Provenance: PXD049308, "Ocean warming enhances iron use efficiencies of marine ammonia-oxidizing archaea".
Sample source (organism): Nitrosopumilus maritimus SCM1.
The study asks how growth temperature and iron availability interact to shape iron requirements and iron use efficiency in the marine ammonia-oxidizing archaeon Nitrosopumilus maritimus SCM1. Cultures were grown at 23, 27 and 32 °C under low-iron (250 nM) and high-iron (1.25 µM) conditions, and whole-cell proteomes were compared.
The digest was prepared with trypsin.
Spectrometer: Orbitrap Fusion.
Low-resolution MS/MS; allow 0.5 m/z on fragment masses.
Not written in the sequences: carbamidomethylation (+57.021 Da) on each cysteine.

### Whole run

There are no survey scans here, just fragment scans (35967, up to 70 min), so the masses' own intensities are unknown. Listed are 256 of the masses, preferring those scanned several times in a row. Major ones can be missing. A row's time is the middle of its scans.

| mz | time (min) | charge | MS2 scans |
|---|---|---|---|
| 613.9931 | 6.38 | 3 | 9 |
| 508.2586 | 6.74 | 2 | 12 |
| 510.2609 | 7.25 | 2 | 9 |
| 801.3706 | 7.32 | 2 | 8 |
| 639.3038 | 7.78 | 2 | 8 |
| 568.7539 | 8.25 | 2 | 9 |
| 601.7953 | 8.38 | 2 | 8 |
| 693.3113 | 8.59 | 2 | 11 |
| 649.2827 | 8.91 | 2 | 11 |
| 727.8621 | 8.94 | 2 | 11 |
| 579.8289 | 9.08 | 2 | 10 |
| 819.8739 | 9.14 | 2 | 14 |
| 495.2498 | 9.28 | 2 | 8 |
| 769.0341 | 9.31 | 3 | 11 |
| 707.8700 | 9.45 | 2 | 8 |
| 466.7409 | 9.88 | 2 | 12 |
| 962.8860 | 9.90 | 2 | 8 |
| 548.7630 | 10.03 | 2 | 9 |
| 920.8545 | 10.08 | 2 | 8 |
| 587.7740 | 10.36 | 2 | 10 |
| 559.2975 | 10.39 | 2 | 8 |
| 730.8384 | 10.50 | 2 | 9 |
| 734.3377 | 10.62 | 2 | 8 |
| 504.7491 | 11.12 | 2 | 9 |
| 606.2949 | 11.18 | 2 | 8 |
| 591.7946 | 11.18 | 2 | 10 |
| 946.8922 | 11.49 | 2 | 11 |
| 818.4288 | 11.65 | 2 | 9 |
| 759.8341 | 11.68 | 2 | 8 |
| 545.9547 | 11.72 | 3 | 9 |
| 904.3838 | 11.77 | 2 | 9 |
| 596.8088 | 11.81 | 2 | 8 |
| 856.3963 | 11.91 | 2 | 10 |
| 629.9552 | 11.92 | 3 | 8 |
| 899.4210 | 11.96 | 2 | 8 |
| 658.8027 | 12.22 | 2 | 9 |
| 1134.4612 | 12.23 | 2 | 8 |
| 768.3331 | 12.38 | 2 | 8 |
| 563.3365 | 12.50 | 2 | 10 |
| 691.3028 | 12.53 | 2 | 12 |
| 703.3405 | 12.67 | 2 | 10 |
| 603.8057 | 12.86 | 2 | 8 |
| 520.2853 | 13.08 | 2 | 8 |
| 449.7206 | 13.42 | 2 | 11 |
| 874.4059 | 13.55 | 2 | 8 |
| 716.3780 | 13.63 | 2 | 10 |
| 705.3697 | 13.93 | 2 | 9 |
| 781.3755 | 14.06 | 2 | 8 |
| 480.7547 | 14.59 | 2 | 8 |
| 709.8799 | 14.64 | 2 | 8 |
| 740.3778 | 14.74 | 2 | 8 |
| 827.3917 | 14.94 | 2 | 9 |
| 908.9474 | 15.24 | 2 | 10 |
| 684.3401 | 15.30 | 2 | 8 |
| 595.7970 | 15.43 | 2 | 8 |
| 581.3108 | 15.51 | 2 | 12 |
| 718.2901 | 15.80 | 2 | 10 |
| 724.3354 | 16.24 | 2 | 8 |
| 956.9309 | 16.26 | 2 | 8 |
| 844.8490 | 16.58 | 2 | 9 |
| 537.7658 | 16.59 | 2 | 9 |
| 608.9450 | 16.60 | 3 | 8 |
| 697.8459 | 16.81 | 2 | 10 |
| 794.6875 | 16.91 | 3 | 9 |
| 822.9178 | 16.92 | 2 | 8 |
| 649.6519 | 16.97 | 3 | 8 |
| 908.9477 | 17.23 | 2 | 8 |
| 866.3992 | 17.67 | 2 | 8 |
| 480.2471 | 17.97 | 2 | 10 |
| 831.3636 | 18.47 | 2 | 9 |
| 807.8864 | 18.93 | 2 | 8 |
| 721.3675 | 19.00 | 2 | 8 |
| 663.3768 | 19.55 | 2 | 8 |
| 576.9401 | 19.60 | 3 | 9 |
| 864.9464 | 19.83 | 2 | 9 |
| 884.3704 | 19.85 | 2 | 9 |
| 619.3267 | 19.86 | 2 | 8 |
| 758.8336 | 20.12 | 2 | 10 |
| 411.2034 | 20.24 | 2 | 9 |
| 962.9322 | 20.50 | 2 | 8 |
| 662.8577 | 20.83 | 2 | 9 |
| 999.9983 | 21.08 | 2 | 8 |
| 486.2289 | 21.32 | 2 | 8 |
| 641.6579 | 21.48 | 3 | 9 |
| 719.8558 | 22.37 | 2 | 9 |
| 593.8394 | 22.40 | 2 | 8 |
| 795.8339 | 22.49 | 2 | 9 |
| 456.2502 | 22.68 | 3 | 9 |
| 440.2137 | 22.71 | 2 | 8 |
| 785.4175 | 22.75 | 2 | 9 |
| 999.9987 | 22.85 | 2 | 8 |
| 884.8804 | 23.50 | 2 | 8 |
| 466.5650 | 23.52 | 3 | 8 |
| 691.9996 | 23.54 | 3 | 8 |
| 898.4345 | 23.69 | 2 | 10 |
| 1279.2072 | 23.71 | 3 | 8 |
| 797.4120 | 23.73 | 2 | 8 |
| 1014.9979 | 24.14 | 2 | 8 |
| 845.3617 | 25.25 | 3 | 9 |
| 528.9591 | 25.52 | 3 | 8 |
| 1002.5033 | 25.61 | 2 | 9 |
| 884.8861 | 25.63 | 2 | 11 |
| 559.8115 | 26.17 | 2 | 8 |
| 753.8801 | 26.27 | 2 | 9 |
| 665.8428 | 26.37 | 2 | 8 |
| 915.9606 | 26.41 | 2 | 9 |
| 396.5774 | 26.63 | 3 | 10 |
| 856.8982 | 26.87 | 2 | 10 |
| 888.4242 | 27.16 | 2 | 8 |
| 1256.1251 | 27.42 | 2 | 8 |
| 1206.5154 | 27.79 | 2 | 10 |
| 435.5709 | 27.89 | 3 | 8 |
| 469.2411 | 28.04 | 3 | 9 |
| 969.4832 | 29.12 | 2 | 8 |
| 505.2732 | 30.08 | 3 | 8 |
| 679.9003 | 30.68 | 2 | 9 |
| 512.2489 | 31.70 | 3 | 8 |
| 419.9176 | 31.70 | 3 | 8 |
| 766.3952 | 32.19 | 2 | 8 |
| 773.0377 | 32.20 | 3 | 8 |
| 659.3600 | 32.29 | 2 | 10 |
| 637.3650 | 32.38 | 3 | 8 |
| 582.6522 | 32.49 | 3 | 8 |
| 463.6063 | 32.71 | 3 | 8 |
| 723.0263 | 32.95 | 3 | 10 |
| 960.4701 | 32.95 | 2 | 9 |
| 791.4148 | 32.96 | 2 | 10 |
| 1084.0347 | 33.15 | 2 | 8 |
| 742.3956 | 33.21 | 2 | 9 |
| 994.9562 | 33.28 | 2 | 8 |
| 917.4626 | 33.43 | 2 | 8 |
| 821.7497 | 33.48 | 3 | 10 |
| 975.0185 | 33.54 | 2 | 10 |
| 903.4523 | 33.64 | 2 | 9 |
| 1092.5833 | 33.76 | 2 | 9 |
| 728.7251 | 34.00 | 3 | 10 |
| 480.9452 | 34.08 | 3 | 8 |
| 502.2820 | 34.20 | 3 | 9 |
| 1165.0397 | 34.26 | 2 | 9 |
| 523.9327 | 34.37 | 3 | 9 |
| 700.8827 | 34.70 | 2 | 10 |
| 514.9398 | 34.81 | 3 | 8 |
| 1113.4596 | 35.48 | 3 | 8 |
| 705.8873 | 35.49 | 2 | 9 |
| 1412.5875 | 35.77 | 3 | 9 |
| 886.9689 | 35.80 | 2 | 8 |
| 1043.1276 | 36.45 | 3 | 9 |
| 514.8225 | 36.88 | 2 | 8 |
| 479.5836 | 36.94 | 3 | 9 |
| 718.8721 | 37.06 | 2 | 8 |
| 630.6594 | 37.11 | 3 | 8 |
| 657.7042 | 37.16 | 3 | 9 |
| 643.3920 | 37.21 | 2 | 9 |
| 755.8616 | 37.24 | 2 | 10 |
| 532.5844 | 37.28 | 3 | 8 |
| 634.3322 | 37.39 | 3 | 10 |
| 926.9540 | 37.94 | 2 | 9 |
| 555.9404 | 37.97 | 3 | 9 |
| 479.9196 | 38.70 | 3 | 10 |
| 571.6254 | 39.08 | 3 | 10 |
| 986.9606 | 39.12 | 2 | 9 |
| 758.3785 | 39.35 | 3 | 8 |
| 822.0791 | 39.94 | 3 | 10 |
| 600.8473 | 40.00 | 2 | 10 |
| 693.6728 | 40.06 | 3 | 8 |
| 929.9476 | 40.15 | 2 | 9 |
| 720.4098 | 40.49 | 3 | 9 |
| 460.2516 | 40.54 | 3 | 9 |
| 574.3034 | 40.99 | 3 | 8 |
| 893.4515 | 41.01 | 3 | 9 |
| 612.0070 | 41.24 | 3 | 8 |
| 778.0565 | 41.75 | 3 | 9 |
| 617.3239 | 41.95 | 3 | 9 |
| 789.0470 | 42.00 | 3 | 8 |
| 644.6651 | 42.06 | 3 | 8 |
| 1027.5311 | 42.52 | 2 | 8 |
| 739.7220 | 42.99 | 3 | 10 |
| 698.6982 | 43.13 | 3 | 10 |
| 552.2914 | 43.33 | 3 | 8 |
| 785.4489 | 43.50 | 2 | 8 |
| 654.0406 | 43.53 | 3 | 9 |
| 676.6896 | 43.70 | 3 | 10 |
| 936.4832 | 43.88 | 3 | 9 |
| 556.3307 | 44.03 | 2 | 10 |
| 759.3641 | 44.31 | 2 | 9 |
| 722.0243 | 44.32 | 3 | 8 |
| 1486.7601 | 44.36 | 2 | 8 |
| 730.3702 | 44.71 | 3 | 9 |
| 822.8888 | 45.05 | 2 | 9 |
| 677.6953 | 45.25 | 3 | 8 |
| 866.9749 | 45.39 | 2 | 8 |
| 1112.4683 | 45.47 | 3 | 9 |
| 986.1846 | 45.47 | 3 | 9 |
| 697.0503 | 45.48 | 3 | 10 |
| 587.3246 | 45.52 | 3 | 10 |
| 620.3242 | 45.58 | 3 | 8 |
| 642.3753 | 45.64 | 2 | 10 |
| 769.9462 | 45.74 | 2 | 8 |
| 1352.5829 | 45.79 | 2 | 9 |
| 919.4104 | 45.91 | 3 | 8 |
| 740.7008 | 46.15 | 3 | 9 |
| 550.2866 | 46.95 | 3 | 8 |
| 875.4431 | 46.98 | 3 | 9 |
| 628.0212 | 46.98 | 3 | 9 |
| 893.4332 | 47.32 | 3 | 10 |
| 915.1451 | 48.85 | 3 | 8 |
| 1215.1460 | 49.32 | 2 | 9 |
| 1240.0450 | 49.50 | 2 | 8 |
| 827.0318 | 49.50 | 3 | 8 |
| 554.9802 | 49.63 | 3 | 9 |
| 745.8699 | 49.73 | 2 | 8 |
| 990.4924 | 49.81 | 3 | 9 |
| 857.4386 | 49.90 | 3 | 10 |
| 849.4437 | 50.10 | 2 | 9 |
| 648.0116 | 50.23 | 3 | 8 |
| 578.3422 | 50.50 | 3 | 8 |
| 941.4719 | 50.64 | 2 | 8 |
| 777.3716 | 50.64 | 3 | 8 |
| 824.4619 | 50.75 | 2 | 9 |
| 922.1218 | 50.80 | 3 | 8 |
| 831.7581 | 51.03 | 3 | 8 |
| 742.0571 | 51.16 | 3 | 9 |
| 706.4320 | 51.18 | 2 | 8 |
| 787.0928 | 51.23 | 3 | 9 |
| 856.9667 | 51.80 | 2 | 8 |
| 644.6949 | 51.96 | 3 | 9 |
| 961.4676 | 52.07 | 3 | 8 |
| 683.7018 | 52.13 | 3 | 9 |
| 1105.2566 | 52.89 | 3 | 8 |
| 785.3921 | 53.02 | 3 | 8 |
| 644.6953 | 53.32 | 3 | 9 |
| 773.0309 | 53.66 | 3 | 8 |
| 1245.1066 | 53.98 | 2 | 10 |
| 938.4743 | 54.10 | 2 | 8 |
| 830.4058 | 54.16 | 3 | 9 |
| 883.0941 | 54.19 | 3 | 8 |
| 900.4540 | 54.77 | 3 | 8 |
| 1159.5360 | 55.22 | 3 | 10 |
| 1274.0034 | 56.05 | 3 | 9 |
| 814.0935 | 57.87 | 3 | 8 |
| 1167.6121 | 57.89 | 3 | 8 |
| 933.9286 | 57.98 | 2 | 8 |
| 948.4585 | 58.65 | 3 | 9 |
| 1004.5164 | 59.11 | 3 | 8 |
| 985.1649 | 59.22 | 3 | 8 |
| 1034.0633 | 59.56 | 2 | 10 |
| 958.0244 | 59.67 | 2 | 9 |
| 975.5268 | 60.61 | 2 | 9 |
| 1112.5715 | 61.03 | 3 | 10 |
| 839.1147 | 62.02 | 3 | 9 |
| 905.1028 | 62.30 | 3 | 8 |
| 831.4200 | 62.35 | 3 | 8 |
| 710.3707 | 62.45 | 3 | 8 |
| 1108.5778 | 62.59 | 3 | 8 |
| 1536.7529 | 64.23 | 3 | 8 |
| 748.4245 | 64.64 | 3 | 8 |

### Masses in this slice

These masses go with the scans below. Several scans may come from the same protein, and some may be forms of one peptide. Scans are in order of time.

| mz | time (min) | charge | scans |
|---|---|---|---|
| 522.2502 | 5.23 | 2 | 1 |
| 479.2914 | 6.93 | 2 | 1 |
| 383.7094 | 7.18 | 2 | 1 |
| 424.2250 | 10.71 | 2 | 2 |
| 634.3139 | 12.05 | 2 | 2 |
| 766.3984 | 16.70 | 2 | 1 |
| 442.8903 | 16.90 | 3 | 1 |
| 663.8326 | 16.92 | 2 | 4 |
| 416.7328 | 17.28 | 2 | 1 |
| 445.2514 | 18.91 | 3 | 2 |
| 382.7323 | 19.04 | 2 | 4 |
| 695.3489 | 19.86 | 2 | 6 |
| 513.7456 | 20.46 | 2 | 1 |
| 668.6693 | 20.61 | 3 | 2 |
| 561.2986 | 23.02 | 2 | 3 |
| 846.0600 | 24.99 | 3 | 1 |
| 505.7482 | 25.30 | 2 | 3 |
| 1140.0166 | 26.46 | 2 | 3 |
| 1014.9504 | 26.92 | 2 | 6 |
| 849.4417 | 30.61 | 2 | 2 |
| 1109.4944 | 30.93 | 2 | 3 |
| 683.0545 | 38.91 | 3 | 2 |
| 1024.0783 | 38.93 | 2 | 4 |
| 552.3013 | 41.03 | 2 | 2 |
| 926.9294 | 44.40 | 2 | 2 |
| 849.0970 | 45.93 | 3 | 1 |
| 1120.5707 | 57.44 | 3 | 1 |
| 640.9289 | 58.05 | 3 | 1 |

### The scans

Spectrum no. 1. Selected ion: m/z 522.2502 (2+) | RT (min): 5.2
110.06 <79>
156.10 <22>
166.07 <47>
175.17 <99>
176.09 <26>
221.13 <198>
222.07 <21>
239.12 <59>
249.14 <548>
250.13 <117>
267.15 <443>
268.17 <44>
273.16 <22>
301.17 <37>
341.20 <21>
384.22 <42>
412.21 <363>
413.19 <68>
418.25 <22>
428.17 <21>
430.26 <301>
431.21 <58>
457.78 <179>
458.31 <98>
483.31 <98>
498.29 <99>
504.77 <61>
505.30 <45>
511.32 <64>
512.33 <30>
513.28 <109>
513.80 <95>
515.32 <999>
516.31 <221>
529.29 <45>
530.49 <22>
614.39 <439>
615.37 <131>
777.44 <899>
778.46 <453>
Possible peptides:
1) EHYVPNER (99%)
Fragment matches:
mz,ion
110.06,imm. H
175.17,y1
239.12,a2
249.14,b2-H2O
267.15,b2
412.21,b3-H2O
418.25,y3
430.26,b3
431.21,b3 M+1
457.78,y7^2
498.29,y4-NH3
511.32,b4-H2O
512.33,b4-H2O M+1
513.28,precursor-H2O^2
515.32,y4
516.31,y4 M+1
529.29,b4
614.39,y5
615.37,y5 M+1
777.44,y6
778.46,y6 M+1

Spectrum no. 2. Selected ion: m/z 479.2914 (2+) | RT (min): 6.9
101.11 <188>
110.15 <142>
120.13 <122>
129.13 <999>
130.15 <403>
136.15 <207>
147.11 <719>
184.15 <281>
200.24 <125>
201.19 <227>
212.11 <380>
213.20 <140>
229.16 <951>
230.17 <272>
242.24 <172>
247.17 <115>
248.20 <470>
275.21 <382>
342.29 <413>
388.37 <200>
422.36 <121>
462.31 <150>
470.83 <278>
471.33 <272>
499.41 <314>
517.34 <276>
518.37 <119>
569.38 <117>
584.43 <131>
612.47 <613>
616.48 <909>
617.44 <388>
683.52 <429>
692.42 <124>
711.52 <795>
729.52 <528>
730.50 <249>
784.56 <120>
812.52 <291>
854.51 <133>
Possible peptides:
1) NNIVEIKK (99%)
Fragment matches:
mz,ion
129.13,y1-H2O
147.11,y1
201.19,a2
212.11,b2-NH3
229.16,b2
275.21,y2
342.29,b3
388.37,y3
422.36,y7^2
517.34,y4
518.37,y4 M+1
616.48,y5
617.44,y5 M+1
683.52,b6
729.52,y6
730.50,y6 M+1

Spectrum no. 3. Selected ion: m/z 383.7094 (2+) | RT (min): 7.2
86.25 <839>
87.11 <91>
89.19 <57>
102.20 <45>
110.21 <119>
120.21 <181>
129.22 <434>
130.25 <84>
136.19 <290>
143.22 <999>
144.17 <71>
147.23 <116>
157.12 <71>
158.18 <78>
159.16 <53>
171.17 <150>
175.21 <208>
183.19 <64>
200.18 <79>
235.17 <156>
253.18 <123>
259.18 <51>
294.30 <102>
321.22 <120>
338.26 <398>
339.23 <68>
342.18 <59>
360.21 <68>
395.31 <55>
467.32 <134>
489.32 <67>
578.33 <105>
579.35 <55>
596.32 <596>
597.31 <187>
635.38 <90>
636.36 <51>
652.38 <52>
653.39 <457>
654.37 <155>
Possible peptides:
1) LGSNTFK (98%)
Fragment matches:
mz,ion
120.21,imm. F
129.22,y1-H2O
143.22,a2
147.23,y1
171.17,b2
294.30,y2
395.31,y3
578.33,y5-H2O
596.32,y5
597.31,y5 M+1
635.38,y6-H2O
653.39,y6
654.37,y6 M+1

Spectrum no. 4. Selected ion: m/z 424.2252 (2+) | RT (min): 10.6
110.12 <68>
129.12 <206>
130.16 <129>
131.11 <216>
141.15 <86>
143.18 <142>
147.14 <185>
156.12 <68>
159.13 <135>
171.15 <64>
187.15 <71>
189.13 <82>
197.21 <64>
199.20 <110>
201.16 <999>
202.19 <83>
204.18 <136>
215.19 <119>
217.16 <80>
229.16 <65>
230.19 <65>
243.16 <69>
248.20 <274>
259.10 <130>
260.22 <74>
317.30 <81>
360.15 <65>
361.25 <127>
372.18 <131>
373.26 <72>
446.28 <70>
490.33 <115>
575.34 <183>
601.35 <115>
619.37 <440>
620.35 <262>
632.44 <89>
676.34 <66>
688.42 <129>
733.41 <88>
Possible peptides:
1) DIEEITK (99%)
Fragment matches:
mz,ion
129.12,y1-H2O
147.14,y1
201.16,a2
229.16,b2
248.20,y2
361.25,y3
490.33,y4
601.35,y5-H2O
619.37,y5

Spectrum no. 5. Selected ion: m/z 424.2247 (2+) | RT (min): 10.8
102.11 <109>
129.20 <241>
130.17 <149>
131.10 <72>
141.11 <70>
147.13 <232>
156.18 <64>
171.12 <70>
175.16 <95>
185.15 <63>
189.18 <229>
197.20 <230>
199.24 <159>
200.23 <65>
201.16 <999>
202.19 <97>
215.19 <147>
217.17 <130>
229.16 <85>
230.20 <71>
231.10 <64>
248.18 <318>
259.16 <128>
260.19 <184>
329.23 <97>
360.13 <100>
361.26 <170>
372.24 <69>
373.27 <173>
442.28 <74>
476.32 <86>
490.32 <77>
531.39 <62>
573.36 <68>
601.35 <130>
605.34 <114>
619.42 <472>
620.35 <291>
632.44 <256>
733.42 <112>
The same precursor as scan 4 and at about the same time. Shared peaks include scan 4's b2, y1, y2, y3, y4 and y5.
Possible peptides:
1) DIEEITK (99%)
Fragment matches:
mz,ion
129.20,y1-H2O
147.13,y1
201.16,a2
229.16,b2
248.18,y2
361.26,y3
490.32,y4
601.35,y5-H2O
619.42,y5

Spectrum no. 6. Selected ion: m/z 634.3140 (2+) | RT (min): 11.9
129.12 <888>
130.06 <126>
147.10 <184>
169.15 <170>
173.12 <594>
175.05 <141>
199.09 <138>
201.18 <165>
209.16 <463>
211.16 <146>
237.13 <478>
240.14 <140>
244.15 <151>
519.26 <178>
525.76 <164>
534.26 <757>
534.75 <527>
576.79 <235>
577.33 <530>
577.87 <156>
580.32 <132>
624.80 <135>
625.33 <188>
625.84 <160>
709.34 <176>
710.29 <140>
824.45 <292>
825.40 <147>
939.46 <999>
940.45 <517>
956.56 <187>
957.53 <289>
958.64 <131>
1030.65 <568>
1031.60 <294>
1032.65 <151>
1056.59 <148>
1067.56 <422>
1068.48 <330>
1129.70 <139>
Possible peptides:
1) SLKDDEEIYR (99%)
Fragment matches:
mz,ion
173.12,a2
175.05,y1
201.18,b2
534.26,y8^2
580.32,y4
625.33,precursor-H2O^2
709.34,y5
824.45,y6
825.40,y6 M+1
939.46,y7
940.45,y7 M+1
1067.56,y8
1068.48,y8 M+1

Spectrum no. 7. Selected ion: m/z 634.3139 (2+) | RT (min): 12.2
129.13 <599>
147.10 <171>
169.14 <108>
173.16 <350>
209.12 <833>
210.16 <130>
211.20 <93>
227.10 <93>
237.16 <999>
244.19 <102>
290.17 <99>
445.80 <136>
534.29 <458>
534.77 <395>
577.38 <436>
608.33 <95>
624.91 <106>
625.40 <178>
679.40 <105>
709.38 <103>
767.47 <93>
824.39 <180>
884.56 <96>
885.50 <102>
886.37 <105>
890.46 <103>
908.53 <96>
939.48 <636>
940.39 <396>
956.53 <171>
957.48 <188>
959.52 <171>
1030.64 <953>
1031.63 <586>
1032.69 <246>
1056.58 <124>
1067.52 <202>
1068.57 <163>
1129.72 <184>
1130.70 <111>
Same precursor as scan 6 and at about the same time. Recurring here: scan 6's y5, y6, y7, y8 and y8^2.
Possible peptides:
1) SLKDDEEIYR (90%)
Fragment matches:
mz,ion
173.16,a2
534.29,y8^2
625.40,precursor-H2O^2
709.38,y5
824.39,y6
939.48,y7
940.39,y7 M+1
1067.52,y8
1068.57,y8 M+1

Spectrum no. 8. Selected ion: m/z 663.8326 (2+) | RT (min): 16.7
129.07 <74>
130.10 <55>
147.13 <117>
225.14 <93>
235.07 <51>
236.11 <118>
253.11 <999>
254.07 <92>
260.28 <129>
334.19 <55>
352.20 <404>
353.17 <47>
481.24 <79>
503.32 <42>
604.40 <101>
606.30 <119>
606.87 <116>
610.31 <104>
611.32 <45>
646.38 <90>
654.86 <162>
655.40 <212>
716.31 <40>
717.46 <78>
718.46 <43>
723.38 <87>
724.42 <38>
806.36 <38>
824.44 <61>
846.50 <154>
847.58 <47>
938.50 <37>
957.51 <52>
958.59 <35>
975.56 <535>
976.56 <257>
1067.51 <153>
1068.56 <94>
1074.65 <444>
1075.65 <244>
Possible peptides:
1) DHVEELTNEIK (99%)
Fragment matches:
mz,ion
129.07,y1-H2O
147.13,y1
225.14,a2
235.07,b2-H2O
236.11,b2-NH3
253.11,b2
260.28,y2
334.19,b3-H2O
352.20,b3
353.17,b3 M+1
481.24,b4
503.32,y4
604.40,y5
606.30,y10^2
610.31,b5
611.32,b5 M+1
654.86,precursor-H2O^2
717.46,y6
718.46,y6 M+1
723.38,b6
724.42,b6 M+1
806.36,b7-H2O
824.44,b7
846.50,y7
847.58,y7 M+1
938.50,b8
957.51,y8-H2O
975.56,y8
976.56,y8 M+1
1067.51,b9
1068.56,b9 M+1
1074.65,y9
1075.65,y9 M+1

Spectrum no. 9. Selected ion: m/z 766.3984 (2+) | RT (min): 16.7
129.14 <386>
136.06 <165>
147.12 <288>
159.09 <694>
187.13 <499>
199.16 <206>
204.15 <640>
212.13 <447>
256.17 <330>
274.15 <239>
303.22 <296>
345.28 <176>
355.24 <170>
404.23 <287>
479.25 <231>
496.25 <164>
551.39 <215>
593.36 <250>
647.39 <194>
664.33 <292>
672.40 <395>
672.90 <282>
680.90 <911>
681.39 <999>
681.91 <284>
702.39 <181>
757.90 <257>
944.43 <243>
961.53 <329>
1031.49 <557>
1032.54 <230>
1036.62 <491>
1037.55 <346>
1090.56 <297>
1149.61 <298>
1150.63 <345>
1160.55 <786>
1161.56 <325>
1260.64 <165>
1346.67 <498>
Possible peptides:
1) KEEAIIEINSEEK (70%)
2) something else (30%)
Fragment matches:
mz,ion
129.14,y1-H2O
147.12,y1
702.39,y12^2 or y6-NH3
944.43,y8-NH3
961.53,y8

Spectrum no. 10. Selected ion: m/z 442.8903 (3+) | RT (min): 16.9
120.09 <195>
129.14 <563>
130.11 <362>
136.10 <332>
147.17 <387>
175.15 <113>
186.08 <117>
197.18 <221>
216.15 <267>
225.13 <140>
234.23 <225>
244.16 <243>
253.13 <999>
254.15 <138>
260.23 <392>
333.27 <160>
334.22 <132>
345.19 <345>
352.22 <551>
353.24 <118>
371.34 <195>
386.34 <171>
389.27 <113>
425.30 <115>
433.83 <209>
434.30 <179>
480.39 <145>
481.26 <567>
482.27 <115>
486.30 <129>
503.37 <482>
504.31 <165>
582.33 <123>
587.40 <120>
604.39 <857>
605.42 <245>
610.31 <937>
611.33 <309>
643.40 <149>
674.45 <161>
Same neutral mass as scan 8, in a different charge state and at about the same time. The peaks in common include that scan's b2, b3, b4, b5, y1, y2, y4 and y5.
Possible peptides:
1) DHVEELTNEIK (99%)
Fragment matches:
mz,ion
129.14,y1-H2O
147.17,y1
225.13,a2
253.13,b2
260.23,y2
352.22,b3
353.24,b3 M+1
389.27,y3
481.26,b4
482.27,b4 M+1
486.30,y4-NH3
503.37,y4
504.31,y4 M+1
587.40,y5-NH3
604.39,y5
605.42,y5 M+1
610.31,b5
611.33,b5 M+1

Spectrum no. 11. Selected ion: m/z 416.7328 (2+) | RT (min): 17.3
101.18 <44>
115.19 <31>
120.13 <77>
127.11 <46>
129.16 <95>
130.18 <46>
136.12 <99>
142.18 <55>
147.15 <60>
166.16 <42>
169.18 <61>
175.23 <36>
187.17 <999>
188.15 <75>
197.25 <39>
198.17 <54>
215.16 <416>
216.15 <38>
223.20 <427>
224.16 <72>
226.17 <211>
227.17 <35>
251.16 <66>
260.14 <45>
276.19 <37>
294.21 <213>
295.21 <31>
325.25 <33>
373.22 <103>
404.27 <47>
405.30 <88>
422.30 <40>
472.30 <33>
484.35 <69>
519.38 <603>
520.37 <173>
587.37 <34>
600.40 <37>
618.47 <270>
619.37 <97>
Possible peptides:
1) DVVPQFK (99%)
Fragment matches:
mz,ion
120.13,imm. F
129.16,y1-H2O
147.15,y1
187.17,a2
215.16,b2
276.19,y2-H2O
294.21,y2
404.27,y3-H2O
405.30,y3-NH3
422.30,y3
519.38,y4
520.37,y4 M+1
600.40,y5-H2O
618.47,y5
619.37,y5 M+1

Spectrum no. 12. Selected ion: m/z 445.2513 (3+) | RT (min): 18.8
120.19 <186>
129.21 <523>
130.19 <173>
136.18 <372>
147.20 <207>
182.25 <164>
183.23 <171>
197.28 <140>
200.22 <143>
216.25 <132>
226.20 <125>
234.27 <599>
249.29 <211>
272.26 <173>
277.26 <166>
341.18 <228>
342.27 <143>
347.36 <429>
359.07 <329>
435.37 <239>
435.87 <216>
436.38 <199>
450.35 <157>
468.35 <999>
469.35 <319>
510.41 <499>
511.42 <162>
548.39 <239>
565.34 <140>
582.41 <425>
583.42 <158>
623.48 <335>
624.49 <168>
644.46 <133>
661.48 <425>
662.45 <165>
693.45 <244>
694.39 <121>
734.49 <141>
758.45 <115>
Possible peptides:
1) ELKDPQLYLSK (99%)
Fragment matches:
mz,ion
129.21,y1-H2O
136.18,imm. Y
147.20,y1
216.25,y2-H2O
234.27,y2
347.36,y3
468.35,b4-H2O
469.35,b4-H2O M+1
510.41,y4
511.42,y4 M+1
565.34,b5-H2O
623.48,y5
624.49,y5 M+1
693.45,b6-H2O
694.39,b6-H2O M+1
734.49,y6-NH3

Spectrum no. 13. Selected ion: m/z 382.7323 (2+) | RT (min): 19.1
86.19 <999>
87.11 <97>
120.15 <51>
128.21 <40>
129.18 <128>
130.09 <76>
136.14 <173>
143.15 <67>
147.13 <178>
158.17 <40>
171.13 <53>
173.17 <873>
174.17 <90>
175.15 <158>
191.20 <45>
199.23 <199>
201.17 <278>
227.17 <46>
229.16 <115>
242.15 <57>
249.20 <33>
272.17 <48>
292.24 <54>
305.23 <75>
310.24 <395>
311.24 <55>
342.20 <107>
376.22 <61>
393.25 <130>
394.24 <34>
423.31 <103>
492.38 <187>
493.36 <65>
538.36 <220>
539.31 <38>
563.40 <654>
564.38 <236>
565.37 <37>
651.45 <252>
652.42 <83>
Possible peptides: unassigned

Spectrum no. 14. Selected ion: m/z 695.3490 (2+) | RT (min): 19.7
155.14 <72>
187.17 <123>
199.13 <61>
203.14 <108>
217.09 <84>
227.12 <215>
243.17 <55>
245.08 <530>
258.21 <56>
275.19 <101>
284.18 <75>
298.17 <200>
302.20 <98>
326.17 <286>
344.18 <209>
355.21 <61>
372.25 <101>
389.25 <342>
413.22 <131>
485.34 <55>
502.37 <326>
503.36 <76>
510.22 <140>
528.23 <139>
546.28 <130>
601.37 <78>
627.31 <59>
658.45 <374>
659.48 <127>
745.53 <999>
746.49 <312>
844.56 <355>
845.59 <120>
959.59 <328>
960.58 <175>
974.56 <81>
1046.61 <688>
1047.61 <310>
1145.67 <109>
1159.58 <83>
Possible peptides:
1) EDVSDVSGVLNQK (99%)
Fragment matches:
mz,ion
217.09,a2
227.12,b2-H2O
245.08,b2
258.21,y2-NH3
275.19,y2
326.17,b3-H2O
344.18,b3
372.25,y3-NH3
389.25,y3
413.22,b4-H2O
485.34,y4-NH3
502.37,y4
503.36,y4 M+1
528.23,b5-H2O
546.28,b5
601.37,y5
627.31,b6-H2O
658.45,y6
659.48,y6 M+1
745.53,y7
746.49,y7 M+1
844.56,y8
845.59,y8 M+1
959.59,y9
960.58,y9 M+1
1046.61,y10
1047.61,y10 M+1
1145.67,y11

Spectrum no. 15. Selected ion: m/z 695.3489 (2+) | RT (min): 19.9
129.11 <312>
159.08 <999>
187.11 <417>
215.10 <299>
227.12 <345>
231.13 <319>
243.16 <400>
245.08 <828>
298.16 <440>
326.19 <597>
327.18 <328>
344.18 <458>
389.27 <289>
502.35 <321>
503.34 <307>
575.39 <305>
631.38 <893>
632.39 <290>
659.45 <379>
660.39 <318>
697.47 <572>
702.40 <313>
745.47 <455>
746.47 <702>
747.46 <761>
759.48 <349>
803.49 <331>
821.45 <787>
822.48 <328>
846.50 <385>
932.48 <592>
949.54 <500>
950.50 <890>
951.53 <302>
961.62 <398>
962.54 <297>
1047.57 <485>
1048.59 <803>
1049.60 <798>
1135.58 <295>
Same precursor as scan 14 and at about the same time. Shared peaks include that scan's b2, b3, y3, y4 and y7.
Possible peptides:
1) EDVSDVSGVLNQK (90%)
Fragment matches:
mz,ion
129.11,y1-H2O
227.12,b2-H2O
245.08,b2
326.19,b3-H2O
344.18,b3
389.27,y3
502.35,y4
745.47,y7

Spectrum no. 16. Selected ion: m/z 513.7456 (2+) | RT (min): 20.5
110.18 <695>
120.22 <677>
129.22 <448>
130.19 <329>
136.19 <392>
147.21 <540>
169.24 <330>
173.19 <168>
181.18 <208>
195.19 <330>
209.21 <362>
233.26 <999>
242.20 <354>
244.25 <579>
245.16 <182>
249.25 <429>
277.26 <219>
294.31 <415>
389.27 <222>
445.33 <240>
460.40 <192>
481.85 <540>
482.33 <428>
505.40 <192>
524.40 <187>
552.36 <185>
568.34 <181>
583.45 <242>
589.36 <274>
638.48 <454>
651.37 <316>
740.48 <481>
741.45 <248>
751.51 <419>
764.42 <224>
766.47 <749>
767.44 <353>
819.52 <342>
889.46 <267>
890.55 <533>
Possible peptides:
1) M[+15.9949]IDVEEFK (99%)
Fragment matches:
mz,ion
129.22,y1-H2O
147.21,y1
233.26,a2
294.31,y2
552.36,y4
651.37,y5
766.47,y6
767.44,y6 M+1

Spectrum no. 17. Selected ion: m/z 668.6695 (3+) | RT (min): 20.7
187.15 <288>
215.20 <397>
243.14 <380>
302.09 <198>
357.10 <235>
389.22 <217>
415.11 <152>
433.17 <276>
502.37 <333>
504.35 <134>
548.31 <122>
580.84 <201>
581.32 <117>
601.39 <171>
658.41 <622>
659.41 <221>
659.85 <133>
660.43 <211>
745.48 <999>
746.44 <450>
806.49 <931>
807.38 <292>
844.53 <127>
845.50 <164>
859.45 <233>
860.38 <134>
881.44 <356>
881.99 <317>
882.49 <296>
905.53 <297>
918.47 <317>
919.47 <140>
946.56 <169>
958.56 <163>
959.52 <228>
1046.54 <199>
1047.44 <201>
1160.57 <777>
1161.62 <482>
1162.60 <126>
Compared with scan 14, the neutral mass is about 614.30 Da heavier. Shared peaks include scan 14's y3, y4, y5, y6, y7, y8, y9 and y10. Shifted by that mass: that scan's b2 to 859.45 (b7 here), b3 to 958.56 (b8 here), b5 to 1160.57 (b10 here).
Possible peptides:
1) IESEREDVSDVSGVLNQK (99%)
Fragment matches:
mz,ion
215.20,a2
243.14,b2
389.22,y3
502.37,y4
580.84,b10^2
601.39,y5
658.41,y6
659.41,y6 M+1
745.48,y7
746.44,y7 M+1
844.53,y8
859.45,b7
860.38,b7 M+1
881.44,y16^2
958.56,b8
959.52,y9
1046.54,y10
1160.57,b10
1161.62,b10 M+1

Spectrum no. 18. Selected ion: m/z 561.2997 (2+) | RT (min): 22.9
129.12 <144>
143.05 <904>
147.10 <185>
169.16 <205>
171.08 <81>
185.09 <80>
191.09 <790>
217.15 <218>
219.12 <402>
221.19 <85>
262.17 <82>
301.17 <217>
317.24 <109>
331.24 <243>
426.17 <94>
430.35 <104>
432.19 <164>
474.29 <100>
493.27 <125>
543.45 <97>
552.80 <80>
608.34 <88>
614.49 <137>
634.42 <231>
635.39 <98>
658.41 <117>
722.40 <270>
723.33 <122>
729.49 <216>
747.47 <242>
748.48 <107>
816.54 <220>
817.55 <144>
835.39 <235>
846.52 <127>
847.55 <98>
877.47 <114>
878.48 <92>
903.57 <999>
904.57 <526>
Possible peptides:
1) SMSSDALLAVK (99%)
Fragment matches:
mz,ion
129.12,y1-H2O
147.10,y1
191.09,a2
219.12,b2
317.24,y3
430.35,y4
543.45,y5
614.49,y6
729.49,y7
816.54,y8
817.55,y8 M+1
903.57,y9
904.57,y9 M+1

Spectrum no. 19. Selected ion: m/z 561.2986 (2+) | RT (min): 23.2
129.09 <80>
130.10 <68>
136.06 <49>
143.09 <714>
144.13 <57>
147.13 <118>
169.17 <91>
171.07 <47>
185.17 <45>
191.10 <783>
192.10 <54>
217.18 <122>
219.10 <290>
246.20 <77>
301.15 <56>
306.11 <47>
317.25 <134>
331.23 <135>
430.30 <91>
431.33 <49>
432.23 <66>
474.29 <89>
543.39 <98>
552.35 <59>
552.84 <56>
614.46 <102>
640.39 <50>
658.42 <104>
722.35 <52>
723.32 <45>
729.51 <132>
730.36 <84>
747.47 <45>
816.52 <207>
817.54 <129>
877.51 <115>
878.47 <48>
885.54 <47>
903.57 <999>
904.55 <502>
The same precursor as scan 18 and at about the same time. Shared peaks include that scan's y1, y3, y4, y5, y6, y7, y8 and y9.
Possible peptides:
1) SMSSDALLAVK (99%)
Fragment matches:
mz,ion
129.09,y1-H2O
147.13,y1
191.10,a2
219.10,b2
246.20,y2
306.11,b3
317.25,y3
430.30,y4
543.39,y5
552.35,precursor-H2O^2
614.46,y6
729.51,y7
816.52,y8
817.54,y8 M+1
885.54,y9-H2O
903.57,y9
904.55,y9 M+1

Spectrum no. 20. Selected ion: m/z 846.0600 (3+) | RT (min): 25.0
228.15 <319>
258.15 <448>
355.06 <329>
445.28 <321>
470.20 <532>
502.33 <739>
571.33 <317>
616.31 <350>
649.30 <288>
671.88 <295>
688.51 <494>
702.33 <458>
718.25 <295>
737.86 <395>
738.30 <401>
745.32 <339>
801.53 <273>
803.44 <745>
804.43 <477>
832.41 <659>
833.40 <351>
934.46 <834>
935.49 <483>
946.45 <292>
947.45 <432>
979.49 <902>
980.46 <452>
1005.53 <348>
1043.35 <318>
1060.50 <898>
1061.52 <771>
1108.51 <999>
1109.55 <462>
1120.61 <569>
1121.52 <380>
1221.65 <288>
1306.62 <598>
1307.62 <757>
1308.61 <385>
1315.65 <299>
Possible peptides:
1) EKEAIEQTEQEIEFSENPEEK (99%)
Fragment matches:
mz,ion
258.15,b2
502.33,y4
571.33,b5
616.31,y5
649.30,b11-H2O^2
745.32,y6
803.44,y20^3
832.41,y7
833.40,y7 M+1
979.49,y8
980.46,y8 M+1
1108.51,y9
1109.55,y9 M+1
1221.65,y10
1315.65,b11

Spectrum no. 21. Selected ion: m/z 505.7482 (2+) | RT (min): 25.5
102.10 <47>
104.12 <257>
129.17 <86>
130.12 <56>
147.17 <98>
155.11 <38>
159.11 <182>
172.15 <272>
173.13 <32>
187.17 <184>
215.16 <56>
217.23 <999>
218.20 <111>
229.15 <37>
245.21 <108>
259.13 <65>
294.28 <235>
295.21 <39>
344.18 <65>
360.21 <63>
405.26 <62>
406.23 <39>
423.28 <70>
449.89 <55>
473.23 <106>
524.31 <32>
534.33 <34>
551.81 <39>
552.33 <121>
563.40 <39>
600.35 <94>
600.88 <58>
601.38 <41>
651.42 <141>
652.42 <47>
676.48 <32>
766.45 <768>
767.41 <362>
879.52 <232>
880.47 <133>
Against scan 16, the neutral mass is about 15.99 Da lighter. The peaks in common include scan 16's y1, y2, y4, y5 and y6.
Possible peptides:
1) MIDVEEFK (99%)
Fragment matches:
mz,ion
129.17,y1-H2O
147.17,y1
217.23,a2
245.21,b2
294.28,y2
360.21,b3
405.26,y3-H2O
423.28,y3
534.33,y4-H2O
552.33,y4
651.42,y5
652.42,y5 M+1
766.45,y6
767.41,y6 M+1
879.52,y7
880.47,y7 M+1

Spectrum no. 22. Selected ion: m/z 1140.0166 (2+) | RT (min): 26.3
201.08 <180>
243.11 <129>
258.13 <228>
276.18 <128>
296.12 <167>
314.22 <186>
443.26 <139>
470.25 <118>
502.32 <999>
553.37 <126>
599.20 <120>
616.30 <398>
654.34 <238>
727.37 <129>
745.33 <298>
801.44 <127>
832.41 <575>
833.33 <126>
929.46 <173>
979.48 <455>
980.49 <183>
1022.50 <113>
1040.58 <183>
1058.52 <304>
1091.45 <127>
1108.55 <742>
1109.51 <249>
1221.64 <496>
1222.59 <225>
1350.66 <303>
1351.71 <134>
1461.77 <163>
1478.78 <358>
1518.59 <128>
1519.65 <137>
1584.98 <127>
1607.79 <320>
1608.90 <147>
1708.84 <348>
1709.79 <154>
Compared with scan 20, the neutral mass is about 257.14 Da lighter. The peaks in common include that scan's y4, y5, y6, y7, y8, y9 and y10. Shifted by that mass: scan 20's b5 to 314.22 (b3 here), b11 to 1058.52 (b9 here).
Possible peptides:
1) EAIEQTEQEIEFSENPEEK (99%)
Fragment matches:
mz,ion
201.08,b2
258.13,y2-H2O
276.18,y2
296.12,b3-H2O
314.22,b3
443.26,b4
502.32,y4
553.37,b5-H2O
616.30,y5
654.34,b6-H2O
727.37,y6-H2O
745.33,y6
801.44,b7
832.41,y7
833.33,y7 M+1
929.46,b8
979.48,y8
980.49,y8 M+1
1058.52,b9
1091.45,y9-NH3
1108.55,y9
1109.51,y9 M+1
1221.64,y10
1222.59,y10 M+1
1350.66,y11
1351.71,y11 M+1
1461.77,y12-NH3
1478.78,y12
1607.79,y13
1608.90,y13 M+1
1708.84,y14
1709.79,y14 M+1

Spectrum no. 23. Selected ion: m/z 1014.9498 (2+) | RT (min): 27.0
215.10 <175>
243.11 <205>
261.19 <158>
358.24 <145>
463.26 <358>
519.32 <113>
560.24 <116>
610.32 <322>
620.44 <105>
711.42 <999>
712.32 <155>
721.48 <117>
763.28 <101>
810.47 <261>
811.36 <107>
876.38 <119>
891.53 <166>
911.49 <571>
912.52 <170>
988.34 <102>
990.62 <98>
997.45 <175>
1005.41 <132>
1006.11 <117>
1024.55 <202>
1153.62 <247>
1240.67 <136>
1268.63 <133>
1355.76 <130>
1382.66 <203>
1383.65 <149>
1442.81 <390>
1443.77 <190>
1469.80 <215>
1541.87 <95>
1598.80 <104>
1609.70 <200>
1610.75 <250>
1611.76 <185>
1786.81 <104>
Possible peptides:
1) IEDSDSNDELTVTFSDNK (99%)
Fragment matches:
mz,ion
215.10,a2
243.11,b2
261.19,y2
358.24,b3
463.26,y4
560.24,b5
610.32,y5
711.42,y6
712.32,y6 M+1
810.47,y7
811.36,y7 M+1
876.38,b8
911.49,y8
912.52,y8 M+1
988.34,b9-NH3
1005.41,b9
1006.11,precursor-H2O^2
1024.55,y9
1153.62,y10
1268.63,y11
1382.66,y12
1383.65,y12 M+1
1469.80,y13
1786.81,y16

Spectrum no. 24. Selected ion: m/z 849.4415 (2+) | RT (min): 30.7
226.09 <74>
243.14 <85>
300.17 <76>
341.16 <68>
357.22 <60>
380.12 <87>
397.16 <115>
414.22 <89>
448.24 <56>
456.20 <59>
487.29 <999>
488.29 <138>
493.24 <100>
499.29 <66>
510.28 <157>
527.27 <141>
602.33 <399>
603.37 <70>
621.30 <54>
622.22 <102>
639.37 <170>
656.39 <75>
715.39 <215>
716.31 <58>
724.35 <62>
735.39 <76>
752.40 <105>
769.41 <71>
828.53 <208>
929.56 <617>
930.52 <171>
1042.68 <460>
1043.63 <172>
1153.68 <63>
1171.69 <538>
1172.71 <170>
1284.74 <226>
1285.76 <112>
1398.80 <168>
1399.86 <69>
Possible peptides:
1) GNQNLEITLIDPNEK (99%)
Fragment matches:
mz,ion
300.17,b3
397.16,b4-NH3
414.22,b4
456.20,y8-H2O^2
487.29,y4
488.29,y4 M+1
499.29,a5
510.28,b5-NH3
527.27,b5
602.33,y5
603.37,y5 M+1
639.37,b6-NH3
656.39,b6
715.39,y6
716.31,y6 M+1
752.40,b7-NH3
769.41,b7
828.53,y7
929.56,y8
930.52,y8 M+1
1042.68,y9
1043.63,y9 M+1
1153.68,y10-H2O
1171.69,y10
1172.71,y10 M+1
1284.74,y11
1285.76,y11 M+1
1398.80,y12
1399.86,y12 M+1

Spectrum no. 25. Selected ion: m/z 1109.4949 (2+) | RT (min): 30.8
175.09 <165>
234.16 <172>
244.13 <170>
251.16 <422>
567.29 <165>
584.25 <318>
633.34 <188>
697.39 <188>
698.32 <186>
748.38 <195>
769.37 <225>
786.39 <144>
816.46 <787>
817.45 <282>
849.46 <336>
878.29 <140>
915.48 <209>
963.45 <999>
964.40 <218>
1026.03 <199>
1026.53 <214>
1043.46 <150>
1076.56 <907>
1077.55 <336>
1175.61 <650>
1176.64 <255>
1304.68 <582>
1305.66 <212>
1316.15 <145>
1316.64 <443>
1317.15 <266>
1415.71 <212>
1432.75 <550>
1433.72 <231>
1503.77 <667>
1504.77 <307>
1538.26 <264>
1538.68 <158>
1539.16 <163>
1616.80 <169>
Possible peptides:
1) ENNEDLAQEVINTDDEVDR (99%)
Fragment matches:
mz,ion
175.09,y1
244.13,b2
584.25,b5-H2O
633.34,y5
697.39,b6-H2O
748.38,y6
769.37,b7-NH3
786.39,b7
849.46,y7
963.45,y8
964.40,y8 M+1
1026.53,b9-NH3
1043.46,b9
1076.56,y9
1077.55,y9 M+1
1175.61,y10
1176.64,y10 M+1
1304.68,y11
1305.66,y11 M+1
1415.71,y12-NH3
1432.75,y12
1433.72,y12 M+1
1503.77,y13
1504.77,y13 M+1
1616.80,y14

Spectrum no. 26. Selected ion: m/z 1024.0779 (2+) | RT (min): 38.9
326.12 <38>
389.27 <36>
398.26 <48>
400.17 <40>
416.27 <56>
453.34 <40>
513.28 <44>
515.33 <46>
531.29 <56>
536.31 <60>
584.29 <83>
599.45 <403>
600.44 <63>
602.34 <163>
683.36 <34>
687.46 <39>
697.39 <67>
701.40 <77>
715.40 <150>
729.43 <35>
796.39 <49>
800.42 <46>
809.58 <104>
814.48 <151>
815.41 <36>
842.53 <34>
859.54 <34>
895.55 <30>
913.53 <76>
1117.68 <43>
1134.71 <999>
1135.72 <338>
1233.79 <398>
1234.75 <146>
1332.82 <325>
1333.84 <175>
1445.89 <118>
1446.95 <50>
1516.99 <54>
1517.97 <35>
Possible peptides:
1) LADSGSAIVVPNNPIPLIEK (90%)
Fragment matches:
mz,ion
389.27,y3
416.27,a5
513.28,b6-H2O
531.29,b6
584.29,b7-H2O
599.45,y5
600.44,y5 M+1
602.34,b7
687.46,a8
697.39,b8-H2O
715.40,b8
796.39,b9-H2O
809.58,y7
814.48,b9
815.41,b9 M+1
895.55,b10-H2O
913.53,b10
1117.68,y10-NH3
1134.71,y10
1135.72,y10 M+1
1233.79,y11
1234.75,y11 M+1
1332.82,y12
1333.84,y12 M+1
1445.89,y13
1446.95,y13 M+1
1516.99,y14

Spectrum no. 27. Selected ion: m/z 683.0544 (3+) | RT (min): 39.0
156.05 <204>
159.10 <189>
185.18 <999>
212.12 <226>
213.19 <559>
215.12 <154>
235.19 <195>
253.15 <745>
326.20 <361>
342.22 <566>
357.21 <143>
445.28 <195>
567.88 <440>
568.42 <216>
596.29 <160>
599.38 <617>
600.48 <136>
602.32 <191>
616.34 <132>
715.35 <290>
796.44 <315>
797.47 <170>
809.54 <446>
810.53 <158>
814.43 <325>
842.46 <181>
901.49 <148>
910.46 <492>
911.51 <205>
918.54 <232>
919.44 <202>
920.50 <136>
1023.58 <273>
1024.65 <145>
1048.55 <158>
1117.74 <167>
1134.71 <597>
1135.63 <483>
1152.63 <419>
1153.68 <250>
Same neutral mass as scan 26, in a different charge state and at about the same time. Recurring here: that scan's b7, b8, b9, y5, y7 and y10.
Possible peptides:
1) LADSGSAIVVPNNPIPLIEK (90%)
Fragment matches:
mz,ion
185.18,b2
357.21,y6^2
567.88,y10^2
599.38,y5
600.48,y5 M+1
602.32,b7
715.35,b8
796.44,b9-H2O
797.47,b9-H2O M+1
809.54,y7
810.53,y7 M+1
814.43,b9
1134.71,y10
1135.63,y10 M+1

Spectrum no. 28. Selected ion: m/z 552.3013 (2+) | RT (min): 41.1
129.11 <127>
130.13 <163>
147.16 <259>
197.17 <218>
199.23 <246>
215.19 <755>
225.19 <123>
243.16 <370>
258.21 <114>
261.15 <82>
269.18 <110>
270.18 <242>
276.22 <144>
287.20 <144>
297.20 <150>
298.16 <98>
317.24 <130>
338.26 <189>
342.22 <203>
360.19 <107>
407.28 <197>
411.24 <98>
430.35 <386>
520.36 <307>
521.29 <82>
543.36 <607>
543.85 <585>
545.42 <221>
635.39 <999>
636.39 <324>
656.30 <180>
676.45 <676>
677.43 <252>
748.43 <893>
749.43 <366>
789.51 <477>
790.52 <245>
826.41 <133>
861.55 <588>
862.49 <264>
Possible peptides:
1) QWIMDLGLK (99%)
Fragment matches:
mz,ion
129.11,y1-H2O
130.13,y1-NH3
147.16,y1
287.20,a2
297.20,b2-H2O
317.24,y3
411.24,b3-NH3
430.35,y4
543.36,precursor-H2O^2
545.42,y5
656.30,b5-H2O
676.45,y6
677.43,y6 M+1
789.51,y7
790.52,y7 M+1
826.41,b7-H2O

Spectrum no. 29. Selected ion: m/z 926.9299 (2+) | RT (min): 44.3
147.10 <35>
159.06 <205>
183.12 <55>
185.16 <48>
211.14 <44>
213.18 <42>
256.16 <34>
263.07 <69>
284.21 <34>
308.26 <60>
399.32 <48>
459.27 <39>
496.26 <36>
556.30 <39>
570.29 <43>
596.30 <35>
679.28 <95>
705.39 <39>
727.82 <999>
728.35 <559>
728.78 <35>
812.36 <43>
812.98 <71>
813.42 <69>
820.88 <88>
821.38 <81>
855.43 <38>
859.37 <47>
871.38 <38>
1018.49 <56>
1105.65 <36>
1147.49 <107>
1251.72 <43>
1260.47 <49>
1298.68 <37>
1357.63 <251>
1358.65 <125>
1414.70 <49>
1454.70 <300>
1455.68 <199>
Possible peptides:
1) IVWPPIEFCDTCMGK (99%)
Fragment matches:
mz,ion
147.10,y1
159.06,imm. W
185.16,a2
213.18,b2
399.32,b3
496.26,b4
596.30,y5
679.28,y11^2
727.82,y12^2
820.88,y13^2
871.38,y7
1018.49,y8
1147.49,y9
1260.47,y10
1357.63,y11
1454.70,y12
1455.68,y12 M+1

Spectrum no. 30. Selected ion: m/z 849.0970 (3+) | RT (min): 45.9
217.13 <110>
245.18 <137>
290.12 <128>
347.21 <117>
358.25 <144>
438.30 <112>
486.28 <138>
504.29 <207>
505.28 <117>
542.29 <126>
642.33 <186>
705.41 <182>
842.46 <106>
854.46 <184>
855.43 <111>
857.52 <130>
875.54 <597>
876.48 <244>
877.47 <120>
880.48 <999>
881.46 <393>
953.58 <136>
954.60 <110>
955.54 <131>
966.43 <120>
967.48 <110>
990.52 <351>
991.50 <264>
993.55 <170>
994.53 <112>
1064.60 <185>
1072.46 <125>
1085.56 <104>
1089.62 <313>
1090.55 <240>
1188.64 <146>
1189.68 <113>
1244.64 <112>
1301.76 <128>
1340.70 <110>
Possible peptides:
1) SSDLTPDWSGVVLVVDPTNSEISK (90%)
Fragment matches:
mz,ion
217.13,y2-NH3
290.12,b3
347.21,y3
438.30,y8^2
486.28,b5-H2O
504.29,b5
857.52,y8-H2O
875.54,y8
876.48,y8 M+1
990.52,y9
991.50,y9 M+1
1072.46,y20^2 or y10-NH3
1089.62,y10
1090.55,y10 M+1
1188.64,y11
1189.68,y11 M+1
1244.64,b12
1301.76,y12

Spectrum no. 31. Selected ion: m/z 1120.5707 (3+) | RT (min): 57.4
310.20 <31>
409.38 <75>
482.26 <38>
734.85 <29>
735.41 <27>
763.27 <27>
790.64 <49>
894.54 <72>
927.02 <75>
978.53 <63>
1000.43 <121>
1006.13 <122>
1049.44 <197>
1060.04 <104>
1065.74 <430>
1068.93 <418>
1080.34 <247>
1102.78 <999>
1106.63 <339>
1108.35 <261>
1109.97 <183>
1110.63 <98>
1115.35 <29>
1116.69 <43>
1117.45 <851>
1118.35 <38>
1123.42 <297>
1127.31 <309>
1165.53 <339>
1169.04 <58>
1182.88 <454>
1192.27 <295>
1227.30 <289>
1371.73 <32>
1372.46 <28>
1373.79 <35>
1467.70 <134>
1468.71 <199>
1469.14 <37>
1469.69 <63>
Possible peptides:
1) ADLTVATGCALANIPLVVLPDEEFSSINNGMK (60%)
2) something else (40%)
Fragment matches:
mz,ion
482.26,b5-H2O
763.27,y7
1116.69,a12
1117.45,b22^2
1227.30,y23-H2O^2
1371.73,b14
1467.70,y13
1468.71,b15

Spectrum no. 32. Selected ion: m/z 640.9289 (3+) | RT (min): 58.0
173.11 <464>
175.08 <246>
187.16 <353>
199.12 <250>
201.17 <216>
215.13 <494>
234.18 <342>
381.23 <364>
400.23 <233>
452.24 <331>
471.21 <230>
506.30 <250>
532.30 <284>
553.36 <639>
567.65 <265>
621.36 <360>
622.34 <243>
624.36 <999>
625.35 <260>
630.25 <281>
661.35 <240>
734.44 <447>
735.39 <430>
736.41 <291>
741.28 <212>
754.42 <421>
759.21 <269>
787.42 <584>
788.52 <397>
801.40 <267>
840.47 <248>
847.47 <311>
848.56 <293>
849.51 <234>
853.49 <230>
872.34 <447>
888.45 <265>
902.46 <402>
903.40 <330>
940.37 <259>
Possible peptides: not identified

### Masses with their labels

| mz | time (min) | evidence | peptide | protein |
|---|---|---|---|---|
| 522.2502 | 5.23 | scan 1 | EHYVPNER | Uncharacterized protein (A9A2I5) |
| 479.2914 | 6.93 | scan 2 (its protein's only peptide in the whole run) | NNIVEIKK | Sugar nucleotidyltransferase-like protein (A9A1T4) (rests on one peptide) |
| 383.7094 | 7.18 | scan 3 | LGSNTFK | Uncharacterized protein (A9A2M4) |
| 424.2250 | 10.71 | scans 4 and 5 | DIEEITK | Uncharacterized protein (A9A2M4) |
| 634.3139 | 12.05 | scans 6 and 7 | SLKDDEEIYR | Phosphate uptake regulator, PhoU (A9A622) |
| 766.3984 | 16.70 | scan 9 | KEEAIIEINSEEK (uncertain) | Phosphate uptake regulator, PhoU (A9A622), if the peptide is right |
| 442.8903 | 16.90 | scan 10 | DHVEELTNEIK | ATPase V (A9A1Y6) |
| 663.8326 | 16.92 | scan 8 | DHVEELTNEIK | ATPase V (A9A1Y6) |
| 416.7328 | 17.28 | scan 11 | DVVPQFK | Uncharacterized protein (A9A2M4) |
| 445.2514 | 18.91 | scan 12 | ELKDPQLYLSK | Uncharacterized protein (A9A2M4) |
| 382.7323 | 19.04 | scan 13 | not assigned | - |
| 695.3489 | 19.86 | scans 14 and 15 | EDVSDVSGVLNQK | ATPase V (A9A1Y6) |
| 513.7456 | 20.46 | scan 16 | M[+15.9949]IDVEEFK | Uncharacterized protein (A9A3V5) |
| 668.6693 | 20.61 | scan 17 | IESEREDVSDVSGVLNQK | ATPase V (A9A1Y6) |
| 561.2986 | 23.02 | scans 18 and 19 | SMSSDALLAVK | Phosphate uptake regulator, PhoU (A9A622) |
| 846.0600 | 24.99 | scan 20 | EKEAIEQTEQEIEFSENPEEK | ATPase V (A9A1Y6) |
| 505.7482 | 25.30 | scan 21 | MIDVEEFK | Uncharacterized protein (A9A3V5) |
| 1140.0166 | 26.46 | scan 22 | EAIEQTEQEIEFSENPEEK | ATPase V (A9A1Y6) |
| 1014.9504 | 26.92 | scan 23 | IEDSDSNDELTVTFSDNK | Uncharacterized protein (A9A3V5) |
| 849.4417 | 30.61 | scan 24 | GNQNLEITLIDPNEK | Uncharacterized protein (A9A2I5) |
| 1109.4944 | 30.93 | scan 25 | ENNEDLAQEVINTDDEVDR | Phosphate uptake regulator, PhoU (A9A622) |
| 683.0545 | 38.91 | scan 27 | LADSGSAIVVPNNPIPLIEK | Uncharacterized protein (A9A2I5) |
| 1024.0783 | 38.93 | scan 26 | LADSGSAIVVPNNPIPLIEK | Uncharacterized protein (A9A2I5) |
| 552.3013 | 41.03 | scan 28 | QWIMDLGLK | Phosphate uptake regulator, PhoU (A9A622) |
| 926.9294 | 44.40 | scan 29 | IVWPPIEFCDTCMGK | DUF35 domain-containing protein (A9A5M5) |
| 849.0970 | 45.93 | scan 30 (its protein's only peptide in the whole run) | SSDLTPDWSGVVLVVDPTNSEISK | spt4 (rests on one peptide) |
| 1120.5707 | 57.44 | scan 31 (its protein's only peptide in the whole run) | ADLTVATGCALANIPLVVLPDEEFSSINNGMK (uncertain) | phosphomevalonate dehydratase (A9A545), if the peptide is right (rests on one peptide) |
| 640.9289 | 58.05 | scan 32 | not assigned | - |

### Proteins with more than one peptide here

- Scans 1, 24, 26 and 27: 3 peptides of Uncharacterized protein (Nmar_1328, A9A2I5). These scans cover residues 74-93, 137-151 and 305-312 of its 486 residues.
- Scans 3, 4, 5, 11 and 12: 4 peptides of Uncharacterized protein (Nmar_1367, A9A2M4). These scans cover residues 44-57, 368-374 and 385-395 of its 398 residues.
- Scans 6, 7, 18, 19, 25 and 28: 4 peptides of Phosphate uptake regulator, PhoU (Nmar_1604, A9A622). These scans cover residues 25-33, 157-186 and 304-313 of its 348 residues. Scan 9 may belong here too.
- Scans 8, 10, 14, 15, 17, 20 and 22: 5 peptides of ATPase V (Nmar_0503, A9A1Y6). These scans cover residues 54-71, 92-112 and 124-134 of its 317 residues.
- Scans 16, 21 and 23: 2 peptides of Uncharacterized protein (Nmar_1759, A9A3V5). These scans cover residues 1-8 and 15-32 of its 48 residues.